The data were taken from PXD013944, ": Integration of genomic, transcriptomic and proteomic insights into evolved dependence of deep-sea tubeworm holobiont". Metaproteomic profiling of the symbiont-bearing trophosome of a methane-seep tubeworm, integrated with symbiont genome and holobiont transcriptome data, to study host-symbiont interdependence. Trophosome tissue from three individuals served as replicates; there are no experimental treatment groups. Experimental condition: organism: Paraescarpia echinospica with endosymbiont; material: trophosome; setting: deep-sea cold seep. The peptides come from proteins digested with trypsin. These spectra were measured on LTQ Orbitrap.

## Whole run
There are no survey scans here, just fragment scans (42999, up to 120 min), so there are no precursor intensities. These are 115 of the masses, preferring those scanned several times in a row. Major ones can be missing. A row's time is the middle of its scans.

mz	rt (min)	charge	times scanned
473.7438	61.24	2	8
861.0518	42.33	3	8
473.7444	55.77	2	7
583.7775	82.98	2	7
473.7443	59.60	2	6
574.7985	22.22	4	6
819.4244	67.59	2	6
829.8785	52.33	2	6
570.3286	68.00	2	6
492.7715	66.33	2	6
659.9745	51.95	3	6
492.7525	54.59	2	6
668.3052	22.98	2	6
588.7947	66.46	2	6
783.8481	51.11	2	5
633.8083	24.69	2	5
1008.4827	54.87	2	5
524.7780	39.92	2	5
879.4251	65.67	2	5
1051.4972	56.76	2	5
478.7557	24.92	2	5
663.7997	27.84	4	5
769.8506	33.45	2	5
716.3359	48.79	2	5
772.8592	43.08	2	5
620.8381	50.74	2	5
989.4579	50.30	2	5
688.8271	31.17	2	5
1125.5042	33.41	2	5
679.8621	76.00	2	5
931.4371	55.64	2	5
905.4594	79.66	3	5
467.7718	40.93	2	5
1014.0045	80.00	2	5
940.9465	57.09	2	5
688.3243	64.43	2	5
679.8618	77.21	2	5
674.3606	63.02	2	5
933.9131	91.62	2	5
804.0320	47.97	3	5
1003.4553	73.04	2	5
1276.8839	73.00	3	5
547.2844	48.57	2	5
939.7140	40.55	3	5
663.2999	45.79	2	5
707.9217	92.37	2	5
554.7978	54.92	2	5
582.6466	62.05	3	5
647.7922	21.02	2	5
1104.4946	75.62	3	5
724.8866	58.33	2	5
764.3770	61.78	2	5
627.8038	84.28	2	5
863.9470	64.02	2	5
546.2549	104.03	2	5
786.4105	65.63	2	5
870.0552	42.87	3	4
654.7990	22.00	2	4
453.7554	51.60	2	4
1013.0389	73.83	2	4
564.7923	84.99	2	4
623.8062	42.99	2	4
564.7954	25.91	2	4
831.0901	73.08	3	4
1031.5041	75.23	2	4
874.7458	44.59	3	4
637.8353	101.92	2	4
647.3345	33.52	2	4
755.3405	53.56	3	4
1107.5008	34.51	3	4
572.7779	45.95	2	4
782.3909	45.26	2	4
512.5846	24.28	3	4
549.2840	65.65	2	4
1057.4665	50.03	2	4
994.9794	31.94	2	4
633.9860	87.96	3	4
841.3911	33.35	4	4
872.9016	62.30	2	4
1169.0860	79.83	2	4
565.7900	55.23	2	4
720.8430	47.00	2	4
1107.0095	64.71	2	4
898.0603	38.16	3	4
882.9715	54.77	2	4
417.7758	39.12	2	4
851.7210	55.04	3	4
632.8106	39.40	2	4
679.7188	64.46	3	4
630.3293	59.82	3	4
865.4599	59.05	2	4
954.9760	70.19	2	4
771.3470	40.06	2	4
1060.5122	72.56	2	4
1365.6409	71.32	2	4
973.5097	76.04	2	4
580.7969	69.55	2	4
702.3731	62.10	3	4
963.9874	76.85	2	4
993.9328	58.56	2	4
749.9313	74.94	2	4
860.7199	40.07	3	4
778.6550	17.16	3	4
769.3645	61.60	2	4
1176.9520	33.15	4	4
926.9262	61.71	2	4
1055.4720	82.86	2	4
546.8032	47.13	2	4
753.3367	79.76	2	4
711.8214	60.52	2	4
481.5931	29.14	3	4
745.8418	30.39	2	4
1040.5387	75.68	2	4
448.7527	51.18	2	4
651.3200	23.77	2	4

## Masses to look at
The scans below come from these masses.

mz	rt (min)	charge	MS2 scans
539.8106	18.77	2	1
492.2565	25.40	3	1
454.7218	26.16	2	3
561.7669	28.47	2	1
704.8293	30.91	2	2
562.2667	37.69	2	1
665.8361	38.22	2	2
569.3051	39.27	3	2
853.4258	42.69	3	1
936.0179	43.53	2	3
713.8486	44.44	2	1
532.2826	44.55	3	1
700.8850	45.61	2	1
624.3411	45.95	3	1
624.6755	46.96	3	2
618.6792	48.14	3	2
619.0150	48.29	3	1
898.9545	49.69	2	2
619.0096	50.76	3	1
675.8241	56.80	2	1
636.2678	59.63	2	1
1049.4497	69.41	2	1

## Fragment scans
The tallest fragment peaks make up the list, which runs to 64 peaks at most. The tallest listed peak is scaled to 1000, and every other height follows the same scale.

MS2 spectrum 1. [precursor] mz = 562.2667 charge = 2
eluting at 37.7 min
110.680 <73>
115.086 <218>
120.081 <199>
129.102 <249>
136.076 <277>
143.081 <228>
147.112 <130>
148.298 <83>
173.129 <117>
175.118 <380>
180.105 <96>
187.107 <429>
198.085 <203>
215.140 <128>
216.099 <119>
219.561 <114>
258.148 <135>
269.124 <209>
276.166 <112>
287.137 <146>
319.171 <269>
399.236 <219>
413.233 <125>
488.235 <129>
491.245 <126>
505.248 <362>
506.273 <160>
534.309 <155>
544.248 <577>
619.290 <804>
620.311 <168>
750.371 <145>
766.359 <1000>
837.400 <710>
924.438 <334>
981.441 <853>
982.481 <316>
Annotated peaks: [(175.118, "y1"), (319.171, "y3"), (766.359, "y6"), (837.400, "y7"), (924.438, "y8"), (981.441, "y9"), (143.081, "b2"), (287.137, "b4"), (505.248, "b6"), (619.290, "b7"), (488.235, "y4-NH3"), (269.124, "b4-H2O"), (115.086, "a2"), (216.099, "int AGS"), (120.081, "imm F")]
Peptide: AAGSAFNWSGR
Probability correct: 99%

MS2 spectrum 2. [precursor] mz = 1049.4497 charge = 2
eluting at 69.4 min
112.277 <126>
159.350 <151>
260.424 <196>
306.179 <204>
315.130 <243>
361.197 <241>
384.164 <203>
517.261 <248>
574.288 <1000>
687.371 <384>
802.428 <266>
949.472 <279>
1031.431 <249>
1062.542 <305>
Annotated peaks: [(517.261, "y5"), (574.288, "y6"), (687.371, "y7"), (949.472, "y9"), (1062.542, "y10"), (315.130, "b4")]
Peptide: AAGDVEDDDM(+15.99)IFDIGPDSAK at M+1
Probability correct: 90%

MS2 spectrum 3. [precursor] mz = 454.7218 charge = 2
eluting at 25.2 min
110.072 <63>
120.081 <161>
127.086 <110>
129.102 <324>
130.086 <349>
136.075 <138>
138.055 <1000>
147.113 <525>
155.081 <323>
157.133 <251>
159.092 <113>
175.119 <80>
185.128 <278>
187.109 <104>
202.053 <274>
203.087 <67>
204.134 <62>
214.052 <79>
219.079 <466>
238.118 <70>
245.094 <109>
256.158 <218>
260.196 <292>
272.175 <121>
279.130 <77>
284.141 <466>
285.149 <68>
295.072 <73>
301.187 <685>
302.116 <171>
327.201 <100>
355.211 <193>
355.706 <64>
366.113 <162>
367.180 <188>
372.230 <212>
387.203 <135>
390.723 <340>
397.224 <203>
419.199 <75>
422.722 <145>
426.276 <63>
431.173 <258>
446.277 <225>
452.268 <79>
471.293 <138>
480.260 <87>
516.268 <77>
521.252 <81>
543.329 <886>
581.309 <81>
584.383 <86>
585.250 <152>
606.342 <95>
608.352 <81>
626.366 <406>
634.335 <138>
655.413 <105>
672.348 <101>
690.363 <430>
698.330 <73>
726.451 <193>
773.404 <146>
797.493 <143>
Annotated peaks: [(147.113, "y1"), (260.196, "y2"), (446.277, "y3"), (543.329, "y4"), (690.363, "y5"), (419.199, "y6++"), (219.079, "b2"), (366.113, "b3"), (129.102, "y1-H2O"), (130.086, "y1-NH3"), (626.366, "y5-CH4SO"), (773.404, "y6-CH4SO"), (387.203, "y6-CH4SO++"), (155.081, "b2-CH4SO"), (302.116, "b3-CH4SO"), (585.250, "b5-CH4SO"), (698.330, "b6-CH4SO"), (422.722, "p-CH4SO++"), (397.224, "int PWI"), (431.173, "int M(+15.99)PW"), (159.092, "imm W")]
Peptide: AM(+15.99)M(+15.99)PWIK
Probability correct: 99%

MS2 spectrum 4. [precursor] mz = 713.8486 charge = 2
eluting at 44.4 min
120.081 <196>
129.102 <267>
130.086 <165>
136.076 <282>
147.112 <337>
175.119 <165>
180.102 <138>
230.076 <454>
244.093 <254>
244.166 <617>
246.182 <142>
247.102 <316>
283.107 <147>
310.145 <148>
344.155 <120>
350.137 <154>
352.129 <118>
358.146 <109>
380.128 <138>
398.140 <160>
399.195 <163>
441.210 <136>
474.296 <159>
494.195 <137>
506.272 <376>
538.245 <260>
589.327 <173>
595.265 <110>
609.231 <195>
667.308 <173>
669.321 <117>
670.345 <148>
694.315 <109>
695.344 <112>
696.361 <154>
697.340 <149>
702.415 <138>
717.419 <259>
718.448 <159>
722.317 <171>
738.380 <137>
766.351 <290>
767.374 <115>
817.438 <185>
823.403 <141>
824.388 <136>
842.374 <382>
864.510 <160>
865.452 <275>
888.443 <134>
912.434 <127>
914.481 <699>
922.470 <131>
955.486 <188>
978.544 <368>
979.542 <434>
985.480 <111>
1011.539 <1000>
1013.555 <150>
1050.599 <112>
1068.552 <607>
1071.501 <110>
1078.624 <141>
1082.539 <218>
Annotated peaks: [(147.112, "y1"), (246.182, "y2"), (474.296, "y4"), (589.327, "y5"), (702.415, "y6"), (817.438, "y7"), (914.481, "y8"), (1011.539, "y9"), (506.272, "y9++"), (1068.552, "y10"), (230.076, "b3"), (129.102, "y1-H2O"), (130.086, "y1-NH3"), (494.195, "b6-H2O")]
Peptide: GGDQGPPDLDEVVK at M+1
Probability correct: 99%

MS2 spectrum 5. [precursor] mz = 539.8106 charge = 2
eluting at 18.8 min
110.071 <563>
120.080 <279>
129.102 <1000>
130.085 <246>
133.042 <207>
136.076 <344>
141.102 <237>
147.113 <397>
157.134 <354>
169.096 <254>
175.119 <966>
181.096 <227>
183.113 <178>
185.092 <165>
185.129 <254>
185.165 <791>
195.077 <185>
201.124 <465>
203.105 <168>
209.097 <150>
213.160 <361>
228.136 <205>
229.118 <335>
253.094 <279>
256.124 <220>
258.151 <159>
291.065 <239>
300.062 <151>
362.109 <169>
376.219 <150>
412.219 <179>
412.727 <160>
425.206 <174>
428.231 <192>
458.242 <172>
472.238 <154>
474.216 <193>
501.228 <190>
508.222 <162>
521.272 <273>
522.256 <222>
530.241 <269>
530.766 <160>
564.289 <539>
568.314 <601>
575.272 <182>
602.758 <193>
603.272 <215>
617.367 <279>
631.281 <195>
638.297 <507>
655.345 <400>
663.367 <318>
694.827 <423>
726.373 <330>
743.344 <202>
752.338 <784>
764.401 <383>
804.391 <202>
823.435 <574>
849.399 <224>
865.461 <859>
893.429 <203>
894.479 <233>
Annotated peaks: [(147.113, "y1"), (376.219, "y3"), (663.367, "y6"), (865.461, "y8"), (213.160, "b2"), (129.102, "y1-H2O"), (130.085, "y1-NH3"), (185.165, "a2")]
Peptide: VLTTVSTTQK at M+1
Probability correct: 90%

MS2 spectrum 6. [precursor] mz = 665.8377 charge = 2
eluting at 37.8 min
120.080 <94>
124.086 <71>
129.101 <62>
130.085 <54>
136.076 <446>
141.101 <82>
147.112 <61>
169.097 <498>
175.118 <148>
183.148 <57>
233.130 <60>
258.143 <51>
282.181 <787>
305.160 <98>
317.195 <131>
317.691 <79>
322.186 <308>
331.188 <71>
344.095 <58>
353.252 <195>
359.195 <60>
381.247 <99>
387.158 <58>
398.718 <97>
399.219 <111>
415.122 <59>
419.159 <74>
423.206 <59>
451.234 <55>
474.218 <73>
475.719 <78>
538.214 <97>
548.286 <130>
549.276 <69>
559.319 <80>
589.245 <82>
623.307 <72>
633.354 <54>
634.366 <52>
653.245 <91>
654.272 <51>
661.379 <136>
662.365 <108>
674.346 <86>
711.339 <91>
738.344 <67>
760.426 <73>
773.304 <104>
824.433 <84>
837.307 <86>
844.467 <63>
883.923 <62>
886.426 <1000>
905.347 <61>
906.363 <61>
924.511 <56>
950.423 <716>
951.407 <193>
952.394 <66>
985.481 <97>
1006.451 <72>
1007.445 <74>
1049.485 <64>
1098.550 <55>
Annotated peaks: [(175.118, "y1"), (623.307, "y5"), (738.344, "y6"), (950.423, "y8"), (475.719, "y8++"), (1049.485, "y9"), (169.097, "b2"), (282.181, "b3"), (381.247, "b4"), (559.319, "y5-CH4SO"), (674.346, "y6-CH4SO"), (886.426, "y8-CH4SO"), (141.101, "a2"), (353.252, "a4")]
Peptide: PALVPDDSTIM(+15.99)R
Probability correct: 99%

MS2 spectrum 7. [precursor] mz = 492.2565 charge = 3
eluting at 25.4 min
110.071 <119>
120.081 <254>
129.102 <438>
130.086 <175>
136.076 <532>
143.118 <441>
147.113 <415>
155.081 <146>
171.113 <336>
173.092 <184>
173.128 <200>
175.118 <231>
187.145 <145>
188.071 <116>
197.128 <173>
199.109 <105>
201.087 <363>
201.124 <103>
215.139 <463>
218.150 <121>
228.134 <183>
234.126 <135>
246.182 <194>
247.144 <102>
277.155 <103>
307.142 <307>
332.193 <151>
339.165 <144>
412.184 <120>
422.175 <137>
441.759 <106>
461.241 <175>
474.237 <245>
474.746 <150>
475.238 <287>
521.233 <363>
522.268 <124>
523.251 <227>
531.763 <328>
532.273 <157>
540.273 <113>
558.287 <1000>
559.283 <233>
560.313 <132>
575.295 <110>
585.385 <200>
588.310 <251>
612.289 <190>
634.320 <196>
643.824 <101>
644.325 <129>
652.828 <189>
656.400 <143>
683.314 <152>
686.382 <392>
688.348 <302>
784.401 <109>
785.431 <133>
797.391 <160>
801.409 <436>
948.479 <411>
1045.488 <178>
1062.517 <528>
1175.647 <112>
Annotated peaks: [(147.113, "y1"), (218.150, "y2"), (332.193, "y3"), (461.241, "y4"), (558.287, "y5"), (686.382, "y6"), (801.409, "y7"), (948.479, "y8"), (474.746, "y8++"), (1062.517, "y9"), (531.763, "y9++"), (588.310, "y10++"), (652.828, "y11++"), (688.348, "y12++"), (171.113, "b2"), (129.102, "y1-H2O"), (130.086, "y1-NH3"), (201.124, "y2-NH3"), (540.273, "y5-H2O"), (1045.488, "y9-NH3"), (523.251, "y9-NH3++"), (643.824, "y11-H2O++"), (143.118, "a2"), (173.092, "int AE-CO"), (201.087, "int AE"), (228.134, "int IN"), (412.184, "int PENA"), (120.081, "imm F"), (644.325, "y11-H2O++ iso1")]
Peptide: VAEINFDKPENAK
Probability correct: 99%

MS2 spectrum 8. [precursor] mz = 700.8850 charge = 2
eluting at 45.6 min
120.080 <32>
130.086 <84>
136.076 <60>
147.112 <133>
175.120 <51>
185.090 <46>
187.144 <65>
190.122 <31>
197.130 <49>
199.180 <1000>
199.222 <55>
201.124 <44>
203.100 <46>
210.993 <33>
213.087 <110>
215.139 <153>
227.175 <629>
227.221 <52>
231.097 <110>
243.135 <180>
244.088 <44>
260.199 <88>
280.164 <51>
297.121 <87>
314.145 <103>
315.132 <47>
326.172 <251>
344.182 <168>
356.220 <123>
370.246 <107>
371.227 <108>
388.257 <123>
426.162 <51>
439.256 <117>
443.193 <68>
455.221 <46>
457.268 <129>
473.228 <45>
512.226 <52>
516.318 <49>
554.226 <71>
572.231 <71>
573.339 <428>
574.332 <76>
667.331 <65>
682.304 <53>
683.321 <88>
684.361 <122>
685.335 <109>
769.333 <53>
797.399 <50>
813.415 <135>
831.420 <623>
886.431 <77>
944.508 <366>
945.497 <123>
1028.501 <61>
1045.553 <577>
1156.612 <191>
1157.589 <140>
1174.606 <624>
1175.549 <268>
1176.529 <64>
Annotated peaks: [(147.112, "y1"), (260.199, "y2"), (388.257, "y3"), (516.318, "y4"), (573.339, "y5"), (831.420, "y7"), (944.508, "y8"), (1045.553, "y9"), (1174.606, "y10"), (227.175, "b2"), (356.220, "b3"), (457.268, "b4"), (130.086, "y1-NH3"), (370.246, "y3-H2O"), (371.227, "y3-NH3"), (684.361, "y6-H2O"), (813.415, "y7-H2O"), (1157.589, "y10-NH3"), (439.256, "b4-H2O"), (199.180, "a2"), (187.144, "int TL-CO"), (197.130, "int TL-H2O"), (213.087, "int ET-H2O"), (215.139, "int TL"), (231.097, "int ET"), (243.135, "int LE"), (297.121, "int EGQ-H2O"), (314.145, "int GQQ"), (315.132, "int EGQ"), (326.172, "int LET-H2O"), (344.182, "int LET"), (443.193, "int EGQQ"), (473.228, "int ETLE")]
Peptide: LLETLEEGQQIK
Probability correct: 99%

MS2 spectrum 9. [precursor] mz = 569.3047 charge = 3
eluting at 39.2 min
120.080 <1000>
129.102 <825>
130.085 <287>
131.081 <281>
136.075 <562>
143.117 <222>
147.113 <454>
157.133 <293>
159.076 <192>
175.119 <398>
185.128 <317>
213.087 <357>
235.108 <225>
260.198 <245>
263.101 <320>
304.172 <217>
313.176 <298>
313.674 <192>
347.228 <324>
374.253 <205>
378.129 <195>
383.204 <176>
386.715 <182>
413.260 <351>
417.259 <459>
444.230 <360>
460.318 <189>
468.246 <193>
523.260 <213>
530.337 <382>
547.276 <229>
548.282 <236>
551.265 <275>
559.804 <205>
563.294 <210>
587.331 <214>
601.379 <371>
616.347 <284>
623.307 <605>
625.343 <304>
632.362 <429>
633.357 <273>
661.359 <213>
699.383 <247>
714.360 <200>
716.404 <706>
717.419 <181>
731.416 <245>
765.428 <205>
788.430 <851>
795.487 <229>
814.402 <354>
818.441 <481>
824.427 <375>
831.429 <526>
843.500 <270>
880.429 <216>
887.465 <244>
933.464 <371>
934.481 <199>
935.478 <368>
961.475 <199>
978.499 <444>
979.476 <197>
Annotated peaks: [(147.113, "y1"), (260.198, "y2"), (347.228, "y3"), (460.318, "y4"), (632.362, "y6"), (731.416, "y7"), (413.260, "b4"), (625.343, "b6"), (313.176, "b6++"), (386.715, "b7++"), (444.230, "b8++"), (623.307, "b12++"), (129.102, "y1-H2O"), (130.085, "y1-NH3"), (304.172, "b6-H2O++"), (714.360, "b14-H2O++"), (563.294, "p-NH3+++"), (378.129, "int DFD"), (120.080, "imm F")]
Peptide: RGAKPDFDSVGDLSLK at M+1
Probability correct: 99%

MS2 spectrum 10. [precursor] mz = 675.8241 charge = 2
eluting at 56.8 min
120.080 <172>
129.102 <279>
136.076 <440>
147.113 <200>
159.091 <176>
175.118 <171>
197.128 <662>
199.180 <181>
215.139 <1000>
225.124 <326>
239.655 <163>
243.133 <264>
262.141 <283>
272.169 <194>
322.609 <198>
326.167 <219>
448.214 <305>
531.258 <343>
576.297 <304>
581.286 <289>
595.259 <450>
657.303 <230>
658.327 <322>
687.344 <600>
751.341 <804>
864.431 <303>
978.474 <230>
Annotated peaks: [(147.113, "y1"), (262.141, "y2"), (448.214, "y3"), (595.259, "y4"), (751.341, "y6"), (864.431, "y7"), (978.474, "y8"), (243.133, "b2"), (129.102, "y1-H2O"), (531.258, "y4-CH4SO"), (687.344, "y6-CH4SO"), (225.124, "b2-H2O"), (581.286, "b5-H2O"), (215.139, "a2"), (159.091, "imm W")]
Peptide: ELENLGVM(+15.99)WDK at M+1
Probability correct: 98%

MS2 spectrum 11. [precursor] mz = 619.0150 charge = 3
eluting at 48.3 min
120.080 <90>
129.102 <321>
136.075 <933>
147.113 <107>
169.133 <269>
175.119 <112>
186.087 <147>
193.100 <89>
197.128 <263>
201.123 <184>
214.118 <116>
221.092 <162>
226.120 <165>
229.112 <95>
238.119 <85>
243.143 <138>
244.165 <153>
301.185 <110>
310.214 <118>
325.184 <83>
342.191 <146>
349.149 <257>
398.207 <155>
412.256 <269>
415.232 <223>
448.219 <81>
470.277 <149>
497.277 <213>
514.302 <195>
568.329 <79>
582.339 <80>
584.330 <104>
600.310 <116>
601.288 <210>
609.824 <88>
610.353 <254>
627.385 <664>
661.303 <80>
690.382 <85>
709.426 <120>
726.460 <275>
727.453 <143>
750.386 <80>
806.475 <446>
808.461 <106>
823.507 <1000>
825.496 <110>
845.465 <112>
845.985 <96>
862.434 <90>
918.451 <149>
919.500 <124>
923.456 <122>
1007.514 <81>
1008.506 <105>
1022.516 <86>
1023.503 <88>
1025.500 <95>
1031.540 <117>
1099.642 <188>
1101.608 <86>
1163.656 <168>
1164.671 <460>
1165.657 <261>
Annotated peaks: [(147.113, "y1"), (244.165, "y2"), (301.185, "y3"), (415.232, "y4"), (514.302, "y5"), (627.385, "y6"), (726.460, "y7"), (823.507, "y8"), (412.256, "y8++"), (1164.671, "y11"), (845.985, "y16++"), (221.092, "b2"), (349.149, "b3"), (448.219, "b4"), (918.451, "b8"), (1031.540, "b9"), (129.102, "y1-H2O"), (398.207, "y4-NH3"), (497.277, "y5-NH3"), (610.353, "y6-NH3"), (709.426, "y7-NH3"), (806.475, "y8-NH3"), (845.465, "b16-H2O++"), (193.100, "a2"), (169.133, "int PV-CO"), (186.087, "int GQ"), (197.128, "int PV"), (214.118, "int VN"), (243.143, "int NK"), (310.214, "int LPV"), (470.277, "int KPML"), (136.075, "imm Y")]
Peptide: YGQVNKPMLPVIVNGPK at M+1
Probability correct: 99%

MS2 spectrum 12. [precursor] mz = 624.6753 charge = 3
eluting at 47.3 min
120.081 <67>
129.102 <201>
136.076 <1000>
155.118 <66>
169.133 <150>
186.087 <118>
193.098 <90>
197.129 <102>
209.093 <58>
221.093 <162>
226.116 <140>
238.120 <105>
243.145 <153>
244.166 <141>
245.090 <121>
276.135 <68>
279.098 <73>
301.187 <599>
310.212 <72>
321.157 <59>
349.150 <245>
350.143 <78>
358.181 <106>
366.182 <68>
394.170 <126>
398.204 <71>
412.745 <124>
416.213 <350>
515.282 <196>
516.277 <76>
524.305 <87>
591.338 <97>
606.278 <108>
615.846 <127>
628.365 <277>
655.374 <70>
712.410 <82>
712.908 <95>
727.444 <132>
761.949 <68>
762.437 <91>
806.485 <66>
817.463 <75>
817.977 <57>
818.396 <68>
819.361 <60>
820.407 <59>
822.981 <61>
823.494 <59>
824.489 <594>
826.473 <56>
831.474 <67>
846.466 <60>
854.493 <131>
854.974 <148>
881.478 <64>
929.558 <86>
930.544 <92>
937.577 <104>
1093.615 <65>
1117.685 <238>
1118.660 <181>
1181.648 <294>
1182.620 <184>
Annotated peaks: [(244.166, "y2"), (301.187, "y3"), (416.213, "y4"), (515.282, "y5"), (628.365, "y6"), (727.444, "y7"), (824.489, "y8"), (412.745, "y8++"), (937.577, "y9"), (1181.648, "y11"), (591.338, "y11++"), (655.374, "y12++"), (712.410, "y13++"), (761.949, "y14++"), (854.493, "y16++"), (221.093, "b2"), (349.150, "b3"), (129.102, "y1-H2O"), (398.204, "y4-H2O"), (817.463, "y15-NH3++"), (193.098, "a2"), (321.157, "a3"), (169.133, "int PV-CO"), (186.087, "int GQ"), (197.129, "int PV"), (243.145, "int NK"), (310.212, "int LPV"), (358.181, "int PM(+15.99)L"), (524.305, "int PVIVN(+0.98)"), (136.076, "imm Y"), (712.908, "y13++ iso1")]
Peptide: YGQVNKPM(+15.99)LPVIVN(+0.98)GPK at M+1
Probability correct: 30%
Other contenders: anything else [70%]

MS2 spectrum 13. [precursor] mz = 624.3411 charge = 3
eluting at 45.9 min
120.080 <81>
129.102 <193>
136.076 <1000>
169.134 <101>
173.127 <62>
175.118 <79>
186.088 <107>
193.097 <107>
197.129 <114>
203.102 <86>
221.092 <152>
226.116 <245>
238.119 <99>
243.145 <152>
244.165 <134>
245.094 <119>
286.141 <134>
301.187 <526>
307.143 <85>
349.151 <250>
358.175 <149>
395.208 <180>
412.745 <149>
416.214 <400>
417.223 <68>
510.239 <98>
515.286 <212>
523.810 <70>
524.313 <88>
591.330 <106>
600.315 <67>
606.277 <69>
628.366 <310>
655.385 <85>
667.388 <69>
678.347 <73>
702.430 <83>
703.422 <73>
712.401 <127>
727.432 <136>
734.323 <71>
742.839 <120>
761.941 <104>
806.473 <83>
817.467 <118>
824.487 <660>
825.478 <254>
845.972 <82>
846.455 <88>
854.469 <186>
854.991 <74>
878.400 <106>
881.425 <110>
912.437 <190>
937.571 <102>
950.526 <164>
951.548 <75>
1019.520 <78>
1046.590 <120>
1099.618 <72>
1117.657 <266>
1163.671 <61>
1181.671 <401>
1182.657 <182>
Annotated peaks: [(244.165, "y2"), (301.187, "y3"), (416.214, "y4"), (515.286, "y5"), (628.366, "y6"), (727.432, "y7"), (824.487, "y8"), (412.745, "y8++"), (937.571, "y9"), (1181.671, "y11"), (591.330, "y11++"), (655.385, "y12++"), (712.401, "y13++"), (761.941, "y14++"), (854.469, "y16++"), (221.092, "b2"), (349.151, "b3"), (129.102, "y1-H2O"), (1117.657, "y11-CH4SO"), (845.972, "y16-NH3++"), (193.097, "a2"), (169.134, "int PV-CO"), (186.088, "int GQ"), (197.129, "int PV"), (243.145, "int NK"), (245.094, "int PM(+15.99)"), (667.388, "int PM(+15.99)LPVI"), (136.076, "imm Y")]
Peptide: YGQVNKPM(+15.99)LPVIVN(+0.98)GPK
Probability correct: 98%

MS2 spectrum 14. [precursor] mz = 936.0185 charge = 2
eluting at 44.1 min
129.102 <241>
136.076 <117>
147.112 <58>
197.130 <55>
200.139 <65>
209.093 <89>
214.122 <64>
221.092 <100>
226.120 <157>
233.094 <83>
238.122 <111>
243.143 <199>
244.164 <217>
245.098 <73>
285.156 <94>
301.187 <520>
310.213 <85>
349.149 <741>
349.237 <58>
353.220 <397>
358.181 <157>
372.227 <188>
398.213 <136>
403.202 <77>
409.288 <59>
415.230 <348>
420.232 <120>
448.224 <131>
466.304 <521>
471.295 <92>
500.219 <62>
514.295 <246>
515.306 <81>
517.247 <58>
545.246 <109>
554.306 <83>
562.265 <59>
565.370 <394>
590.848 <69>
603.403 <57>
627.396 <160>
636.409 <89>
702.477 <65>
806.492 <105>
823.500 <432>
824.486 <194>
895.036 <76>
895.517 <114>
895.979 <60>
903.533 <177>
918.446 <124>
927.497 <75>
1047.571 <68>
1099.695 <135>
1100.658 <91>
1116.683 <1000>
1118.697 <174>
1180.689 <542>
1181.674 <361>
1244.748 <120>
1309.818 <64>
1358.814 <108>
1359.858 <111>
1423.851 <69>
Annotated peaks: [(147.112, "y1"), (244.164, "y2"), (301.187, "y3"), (415.230, "y4"), (514.295, "y5"), (823.500, "y8"), (1180.689, "y11"), (590.848, "y11++"), (221.092, "b2"), (349.149, "b3"), (448.224, "b4"), (562.265, "b5"), (129.102, "y1-H2O"), (806.492, "y8-NH3"), (1116.683, "y11-CH4SO"), (1358.814, "y13-CH4SO"), (545.246, "b5-NH3"), (285.156, "int GQV"), (310.213, "int LPV"), (358.181, "int PM(+15.99)L"), (136.076, "imm Y")]
Peptide: YGQVNKPM(+15.99)LPVIVNGPK at M+1
Probability correct: 99%

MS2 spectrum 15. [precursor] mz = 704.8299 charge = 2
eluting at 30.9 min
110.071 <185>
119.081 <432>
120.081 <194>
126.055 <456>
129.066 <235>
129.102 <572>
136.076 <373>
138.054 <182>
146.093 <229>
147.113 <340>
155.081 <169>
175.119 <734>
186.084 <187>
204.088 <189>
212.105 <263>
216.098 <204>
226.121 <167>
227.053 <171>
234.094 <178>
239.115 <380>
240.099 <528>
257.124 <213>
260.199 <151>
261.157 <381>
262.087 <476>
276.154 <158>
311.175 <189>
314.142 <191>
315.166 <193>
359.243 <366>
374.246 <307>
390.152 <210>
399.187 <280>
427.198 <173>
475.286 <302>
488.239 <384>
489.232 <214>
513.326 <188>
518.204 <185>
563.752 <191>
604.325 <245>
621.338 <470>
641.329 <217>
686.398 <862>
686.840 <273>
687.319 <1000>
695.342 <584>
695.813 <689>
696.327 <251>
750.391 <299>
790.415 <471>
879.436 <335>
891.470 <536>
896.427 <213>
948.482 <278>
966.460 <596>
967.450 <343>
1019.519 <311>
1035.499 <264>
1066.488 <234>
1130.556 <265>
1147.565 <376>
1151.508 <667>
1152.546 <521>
Annotated peaks: [(175.119, "y1"), (359.243, "y3"), (621.338, "y5"), (750.391, "y6"), (879.436, "y7"), (966.460, "y8"), (257.124, "b2"), (314.142, "b3"), (239.115, "b2-H2O"), (240.099, "b2-NH3"), (695.813, "p-NH3++"), (120.081, "imm F")]
Peptide: QQGQSEEFDAIR at M+1
Probability correct: 99%

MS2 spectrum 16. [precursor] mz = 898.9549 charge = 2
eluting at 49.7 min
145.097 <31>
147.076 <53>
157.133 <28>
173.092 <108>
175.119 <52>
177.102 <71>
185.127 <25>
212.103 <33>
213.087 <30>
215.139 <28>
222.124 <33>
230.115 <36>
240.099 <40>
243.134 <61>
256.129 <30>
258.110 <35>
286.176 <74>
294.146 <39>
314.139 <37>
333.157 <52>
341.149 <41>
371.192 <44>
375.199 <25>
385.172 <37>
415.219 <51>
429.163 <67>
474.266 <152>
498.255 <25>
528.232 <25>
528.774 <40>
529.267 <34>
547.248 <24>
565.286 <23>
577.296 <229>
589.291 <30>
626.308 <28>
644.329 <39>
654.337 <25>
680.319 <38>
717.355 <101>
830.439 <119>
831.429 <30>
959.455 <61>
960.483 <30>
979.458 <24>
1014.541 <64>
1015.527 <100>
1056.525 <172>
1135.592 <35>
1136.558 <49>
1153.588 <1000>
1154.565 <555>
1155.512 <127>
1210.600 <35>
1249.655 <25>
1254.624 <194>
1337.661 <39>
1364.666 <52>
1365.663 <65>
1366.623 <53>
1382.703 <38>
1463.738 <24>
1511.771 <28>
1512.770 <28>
Annotated peaks: [(175.119, "y1"), (375.199, "y3"), (474.266, "y4"), (589.291, "y5"), (717.355, "y7"), (830.439, "y8"), (1056.525, "y10"), (528.774, "y10++"), (1153.588, "y11"), (577.296, "y11++"), (1254.624, "y12"), (1382.703, "y13"), (173.092, "b2"), (286.176, "b3"), (415.219, "b4"), (644.329, "b6"), (1135.592, "y11-H2O"), (1136.558, "y11-NH3"), (1364.666, "y13-H2O"), (1365.663, "y13-NH3"), (626.308, "b6-H2O"), (145.097, "a2"), (157.133, "int AL-CO"), (185.127, "int AL"), (212.103, "int QT-H2O"), (215.139, "int LE-CO"), (230.115, "int QT"), (240.099, "int EQ-H2O"), (243.134, "int LE"), (258.110, "int EQ"), (371.192, "int LEQ")]
Peptide: TALEQTPPELGADVAER
Probability correct: 99%

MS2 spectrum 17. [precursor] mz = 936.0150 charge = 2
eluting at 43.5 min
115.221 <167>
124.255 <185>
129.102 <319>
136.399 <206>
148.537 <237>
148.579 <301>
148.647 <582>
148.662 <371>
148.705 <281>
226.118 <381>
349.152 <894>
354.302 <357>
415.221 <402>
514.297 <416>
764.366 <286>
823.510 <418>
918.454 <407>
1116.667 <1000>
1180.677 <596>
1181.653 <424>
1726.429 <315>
Annotated peaks: [(514.297, "y5"), (823.510, "y8"), (1180.677, "y11"), (349.152, "b3"), (129.102, "y1-H2O")]
Peptide: YGQVNKPM(+15.99)LPVIVNGPK at M+1
Probability correct: 85%
Other contenders: anything else [15%]

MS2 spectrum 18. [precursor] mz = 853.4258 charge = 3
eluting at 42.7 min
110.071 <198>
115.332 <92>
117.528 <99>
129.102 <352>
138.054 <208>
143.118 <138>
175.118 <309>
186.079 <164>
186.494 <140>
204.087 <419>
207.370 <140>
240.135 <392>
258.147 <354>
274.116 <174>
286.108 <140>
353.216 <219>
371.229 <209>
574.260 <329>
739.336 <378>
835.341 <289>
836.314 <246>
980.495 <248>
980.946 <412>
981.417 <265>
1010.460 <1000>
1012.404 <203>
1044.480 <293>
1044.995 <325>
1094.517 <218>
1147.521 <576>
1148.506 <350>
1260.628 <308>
Annotated peaks: [(175.118, "y1"), (739.336, "y6"), (1010.460, "y9"), (1147.521, "y10"), (574.260, "y10++"), (1044.480, "y19++"), (258.147, "b3"), (371.229, "b4"), (240.135, "b3-H2O"), (353.216, "b4-H2O"), (1044.995, "b21-NH3++"), (143.118, "a2"), (110.071, "imm H")]
Peptide: VASIVKGEDDSPVLHGVDTEGYNR at M+1
Probability correct: 90%

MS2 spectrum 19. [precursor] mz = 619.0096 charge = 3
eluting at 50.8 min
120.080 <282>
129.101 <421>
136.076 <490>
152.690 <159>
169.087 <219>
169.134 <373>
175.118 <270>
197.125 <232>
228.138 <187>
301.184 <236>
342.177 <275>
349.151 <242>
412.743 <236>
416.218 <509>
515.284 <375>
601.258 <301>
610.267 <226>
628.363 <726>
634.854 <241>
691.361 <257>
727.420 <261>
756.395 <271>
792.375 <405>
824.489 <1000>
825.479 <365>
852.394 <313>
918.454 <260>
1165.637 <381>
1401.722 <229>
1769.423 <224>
Against scan 13, the neutral mass is about 15.99 Da lighter. The peaks in common include scan 13's b3, y3, y4, y5, y6, y8 and y8++.
Annotated peaks: [(301.184, "y3"), (416.218, "y4"), (515.284, "y5"), (628.363, "y6"), (824.489, "y8"), (412.743, "y8++"), (349.151, "b3"), (918.454, "b8"), (129.101, "y1-H2O"), (342.177, "int QVN"), (136.076, "imm Y")]
Peptide: YGQVNKPMLPVIVN(+0.98)GPK
Probability correct: 90%

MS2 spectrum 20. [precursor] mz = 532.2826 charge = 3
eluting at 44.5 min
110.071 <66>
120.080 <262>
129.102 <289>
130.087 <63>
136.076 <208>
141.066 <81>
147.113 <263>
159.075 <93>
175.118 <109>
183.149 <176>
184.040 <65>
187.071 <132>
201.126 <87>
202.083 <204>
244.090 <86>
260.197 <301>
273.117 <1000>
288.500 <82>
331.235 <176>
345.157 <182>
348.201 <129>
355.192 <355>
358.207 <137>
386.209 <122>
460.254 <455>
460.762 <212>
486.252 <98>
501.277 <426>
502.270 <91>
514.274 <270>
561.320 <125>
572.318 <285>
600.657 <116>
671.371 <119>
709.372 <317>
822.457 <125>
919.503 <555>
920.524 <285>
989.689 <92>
Annotated peaks: [(175.118, "y1"), (501.277, "y5"), (572.318, "y6"), (709.372, "y7"), (355.192, "y7++"), (822.457, "y8"), (919.503, "y9"), (460.254, "y9++"), (187.071, "b2"), (244.090, "b3"), (386.209, "y4-H2O"), (159.075, "a2"), (348.201, "int PIH"), (110.071, "imm H"), (120.080, "imm F")]
Peptide: ADGFVSVPIHAPATGR
Probability correct: 99%

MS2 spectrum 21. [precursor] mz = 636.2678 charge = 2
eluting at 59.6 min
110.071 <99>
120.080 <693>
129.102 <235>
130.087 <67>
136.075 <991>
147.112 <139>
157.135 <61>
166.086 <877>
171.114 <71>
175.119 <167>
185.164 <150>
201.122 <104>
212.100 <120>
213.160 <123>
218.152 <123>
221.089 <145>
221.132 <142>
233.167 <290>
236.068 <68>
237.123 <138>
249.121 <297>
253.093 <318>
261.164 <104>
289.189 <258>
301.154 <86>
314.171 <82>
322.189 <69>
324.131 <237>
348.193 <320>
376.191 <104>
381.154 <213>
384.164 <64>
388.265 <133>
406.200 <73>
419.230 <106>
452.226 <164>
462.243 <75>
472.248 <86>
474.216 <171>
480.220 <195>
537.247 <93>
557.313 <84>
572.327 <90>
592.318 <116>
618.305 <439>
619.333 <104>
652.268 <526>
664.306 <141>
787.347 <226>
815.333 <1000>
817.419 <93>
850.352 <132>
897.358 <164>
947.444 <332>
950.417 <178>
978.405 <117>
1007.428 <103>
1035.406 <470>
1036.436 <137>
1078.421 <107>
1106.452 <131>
Annotated peaks: [(166.086, "y1"), (237.123, "y2"), (253.093, "b2"), (324.131, "b3"), (381.154, "b4"), (480.220, "b5"), (537.247, "b6"), (652.268, "b7"), (815.333, "b8"), (978.405, "b9"), (1035.406, "b10"), (1106.452, "b11"), (452.226, "a5"), (1007.428, "a10"), (110.071, "imm H"), (120.080, "imm F"), (136.075, "imm Y")]
Peptide: DHAGVGDYYGAF
Probability correct: 99%

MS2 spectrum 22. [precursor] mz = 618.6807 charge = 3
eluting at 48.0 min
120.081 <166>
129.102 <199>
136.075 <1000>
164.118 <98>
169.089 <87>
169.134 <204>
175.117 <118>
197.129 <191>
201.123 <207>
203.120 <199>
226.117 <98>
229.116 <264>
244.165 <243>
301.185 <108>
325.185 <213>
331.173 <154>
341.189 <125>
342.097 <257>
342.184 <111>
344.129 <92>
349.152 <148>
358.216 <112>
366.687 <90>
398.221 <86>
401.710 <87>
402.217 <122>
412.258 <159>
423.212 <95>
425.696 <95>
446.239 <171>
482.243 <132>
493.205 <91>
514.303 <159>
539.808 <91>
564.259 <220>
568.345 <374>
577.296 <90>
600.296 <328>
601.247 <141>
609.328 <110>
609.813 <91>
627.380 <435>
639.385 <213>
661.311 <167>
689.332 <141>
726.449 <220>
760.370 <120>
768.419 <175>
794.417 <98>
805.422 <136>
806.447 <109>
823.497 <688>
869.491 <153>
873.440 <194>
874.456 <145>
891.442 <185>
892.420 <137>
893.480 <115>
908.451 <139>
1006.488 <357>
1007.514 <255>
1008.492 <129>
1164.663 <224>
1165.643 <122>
Against scan 19, this peptide measures about 0.99 Da lighter. The peaks in common include that scan's b3 and y3. Moved by the same mass, divided by the ion's charge: scan 19's y5 to 514.303, y6 to 627.380, y8 to 823.497, y8++ to 412.258.
Annotated peaks: [(244.165, "y2"), (301.185, "y3"), (514.303, "y5"), (627.380, "y6"), (726.449, "y7"), (823.497, "y8"), (412.258, "y8++"), (1164.663, "y11"), (349.152, "b3"), (129.102, "y1-H2O"), (768.419, "b14-H2O++"), (342.184, "int PML"), (136.075, "imm Y")]
Peptide: YGQVNKPMLPVIVNGPK
Probability correct: 99%

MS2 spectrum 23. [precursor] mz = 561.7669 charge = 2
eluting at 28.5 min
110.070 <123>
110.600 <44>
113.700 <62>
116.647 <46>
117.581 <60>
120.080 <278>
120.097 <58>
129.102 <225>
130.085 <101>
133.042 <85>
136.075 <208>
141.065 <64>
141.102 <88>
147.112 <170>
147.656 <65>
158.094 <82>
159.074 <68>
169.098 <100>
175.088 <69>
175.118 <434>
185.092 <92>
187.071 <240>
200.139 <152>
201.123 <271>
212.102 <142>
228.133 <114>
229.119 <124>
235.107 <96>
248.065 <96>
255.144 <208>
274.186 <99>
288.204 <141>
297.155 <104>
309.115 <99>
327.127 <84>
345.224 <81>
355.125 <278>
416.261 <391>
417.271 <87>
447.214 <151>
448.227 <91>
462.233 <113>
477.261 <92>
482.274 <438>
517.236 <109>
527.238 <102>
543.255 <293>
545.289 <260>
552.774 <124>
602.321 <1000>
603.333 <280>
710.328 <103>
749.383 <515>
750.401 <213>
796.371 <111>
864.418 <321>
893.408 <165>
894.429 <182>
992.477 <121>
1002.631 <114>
Annotated peaks: [(175.118, "y1"), (274.186, "y2"), (345.224, "y3"), (416.261, "y4"), (602.321, "y6"), (864.418, "y8"), (992.477, "y10"), (187.071, "b2"), (158.094, "y1-NH3"), (355.125, "b4-H2O"), (159.074, "a2"), (120.080, "imm F")]
Peptide: EGADFGEAAVR at M+1
Probability correct: 99%

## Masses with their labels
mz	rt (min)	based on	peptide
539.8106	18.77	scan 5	VLTTVSTTQK at M+1
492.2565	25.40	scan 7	VAEINFDKPENAK
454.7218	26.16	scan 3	AM(+15.99)M(+15.99)PWIK
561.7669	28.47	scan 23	EGADFGEAAVR at M+1
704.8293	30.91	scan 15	QQGQSEEFDAIR at M+1
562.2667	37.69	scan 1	AAGSAFNWSGR
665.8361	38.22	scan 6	PALVPDDSTIM(+15.99)R
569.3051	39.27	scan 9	RGAKPDFDSVGDLSLK at M+1
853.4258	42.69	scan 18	VASIVKGEDDSPVLHGVDTEGYNR at M+1
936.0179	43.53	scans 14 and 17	YGQVNKPM(+15.99)LPVIVNGPK at M+1
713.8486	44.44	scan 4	GGDQGPPDLDEVVK at M+1
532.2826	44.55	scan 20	ADGFVSVPIHAPATGR
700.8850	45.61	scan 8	LLETLEEGQQIK
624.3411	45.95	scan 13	YGQVNKPM(+15.99)LPVIVN(+0.98)GPK
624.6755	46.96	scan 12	YGQVNKPM(+15.99)LPVIVN(+0.98)GPK at M+1 (only a guess)
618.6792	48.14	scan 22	YGQVNKPMLPVIVNGPK
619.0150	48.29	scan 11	YGQVNKPMLPVIVNGPK at M+1
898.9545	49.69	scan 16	TALEQTPPELGADVAER
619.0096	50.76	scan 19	YGQVNKPMLPVIVN(+0.98)GPK
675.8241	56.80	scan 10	ELENLGVM(+15.99)WDK at M+1
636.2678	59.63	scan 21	DHAGVGDYYGAF
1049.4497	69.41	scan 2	AAGDVEDDDM(+15.99)IFDIGPDSAK at M+1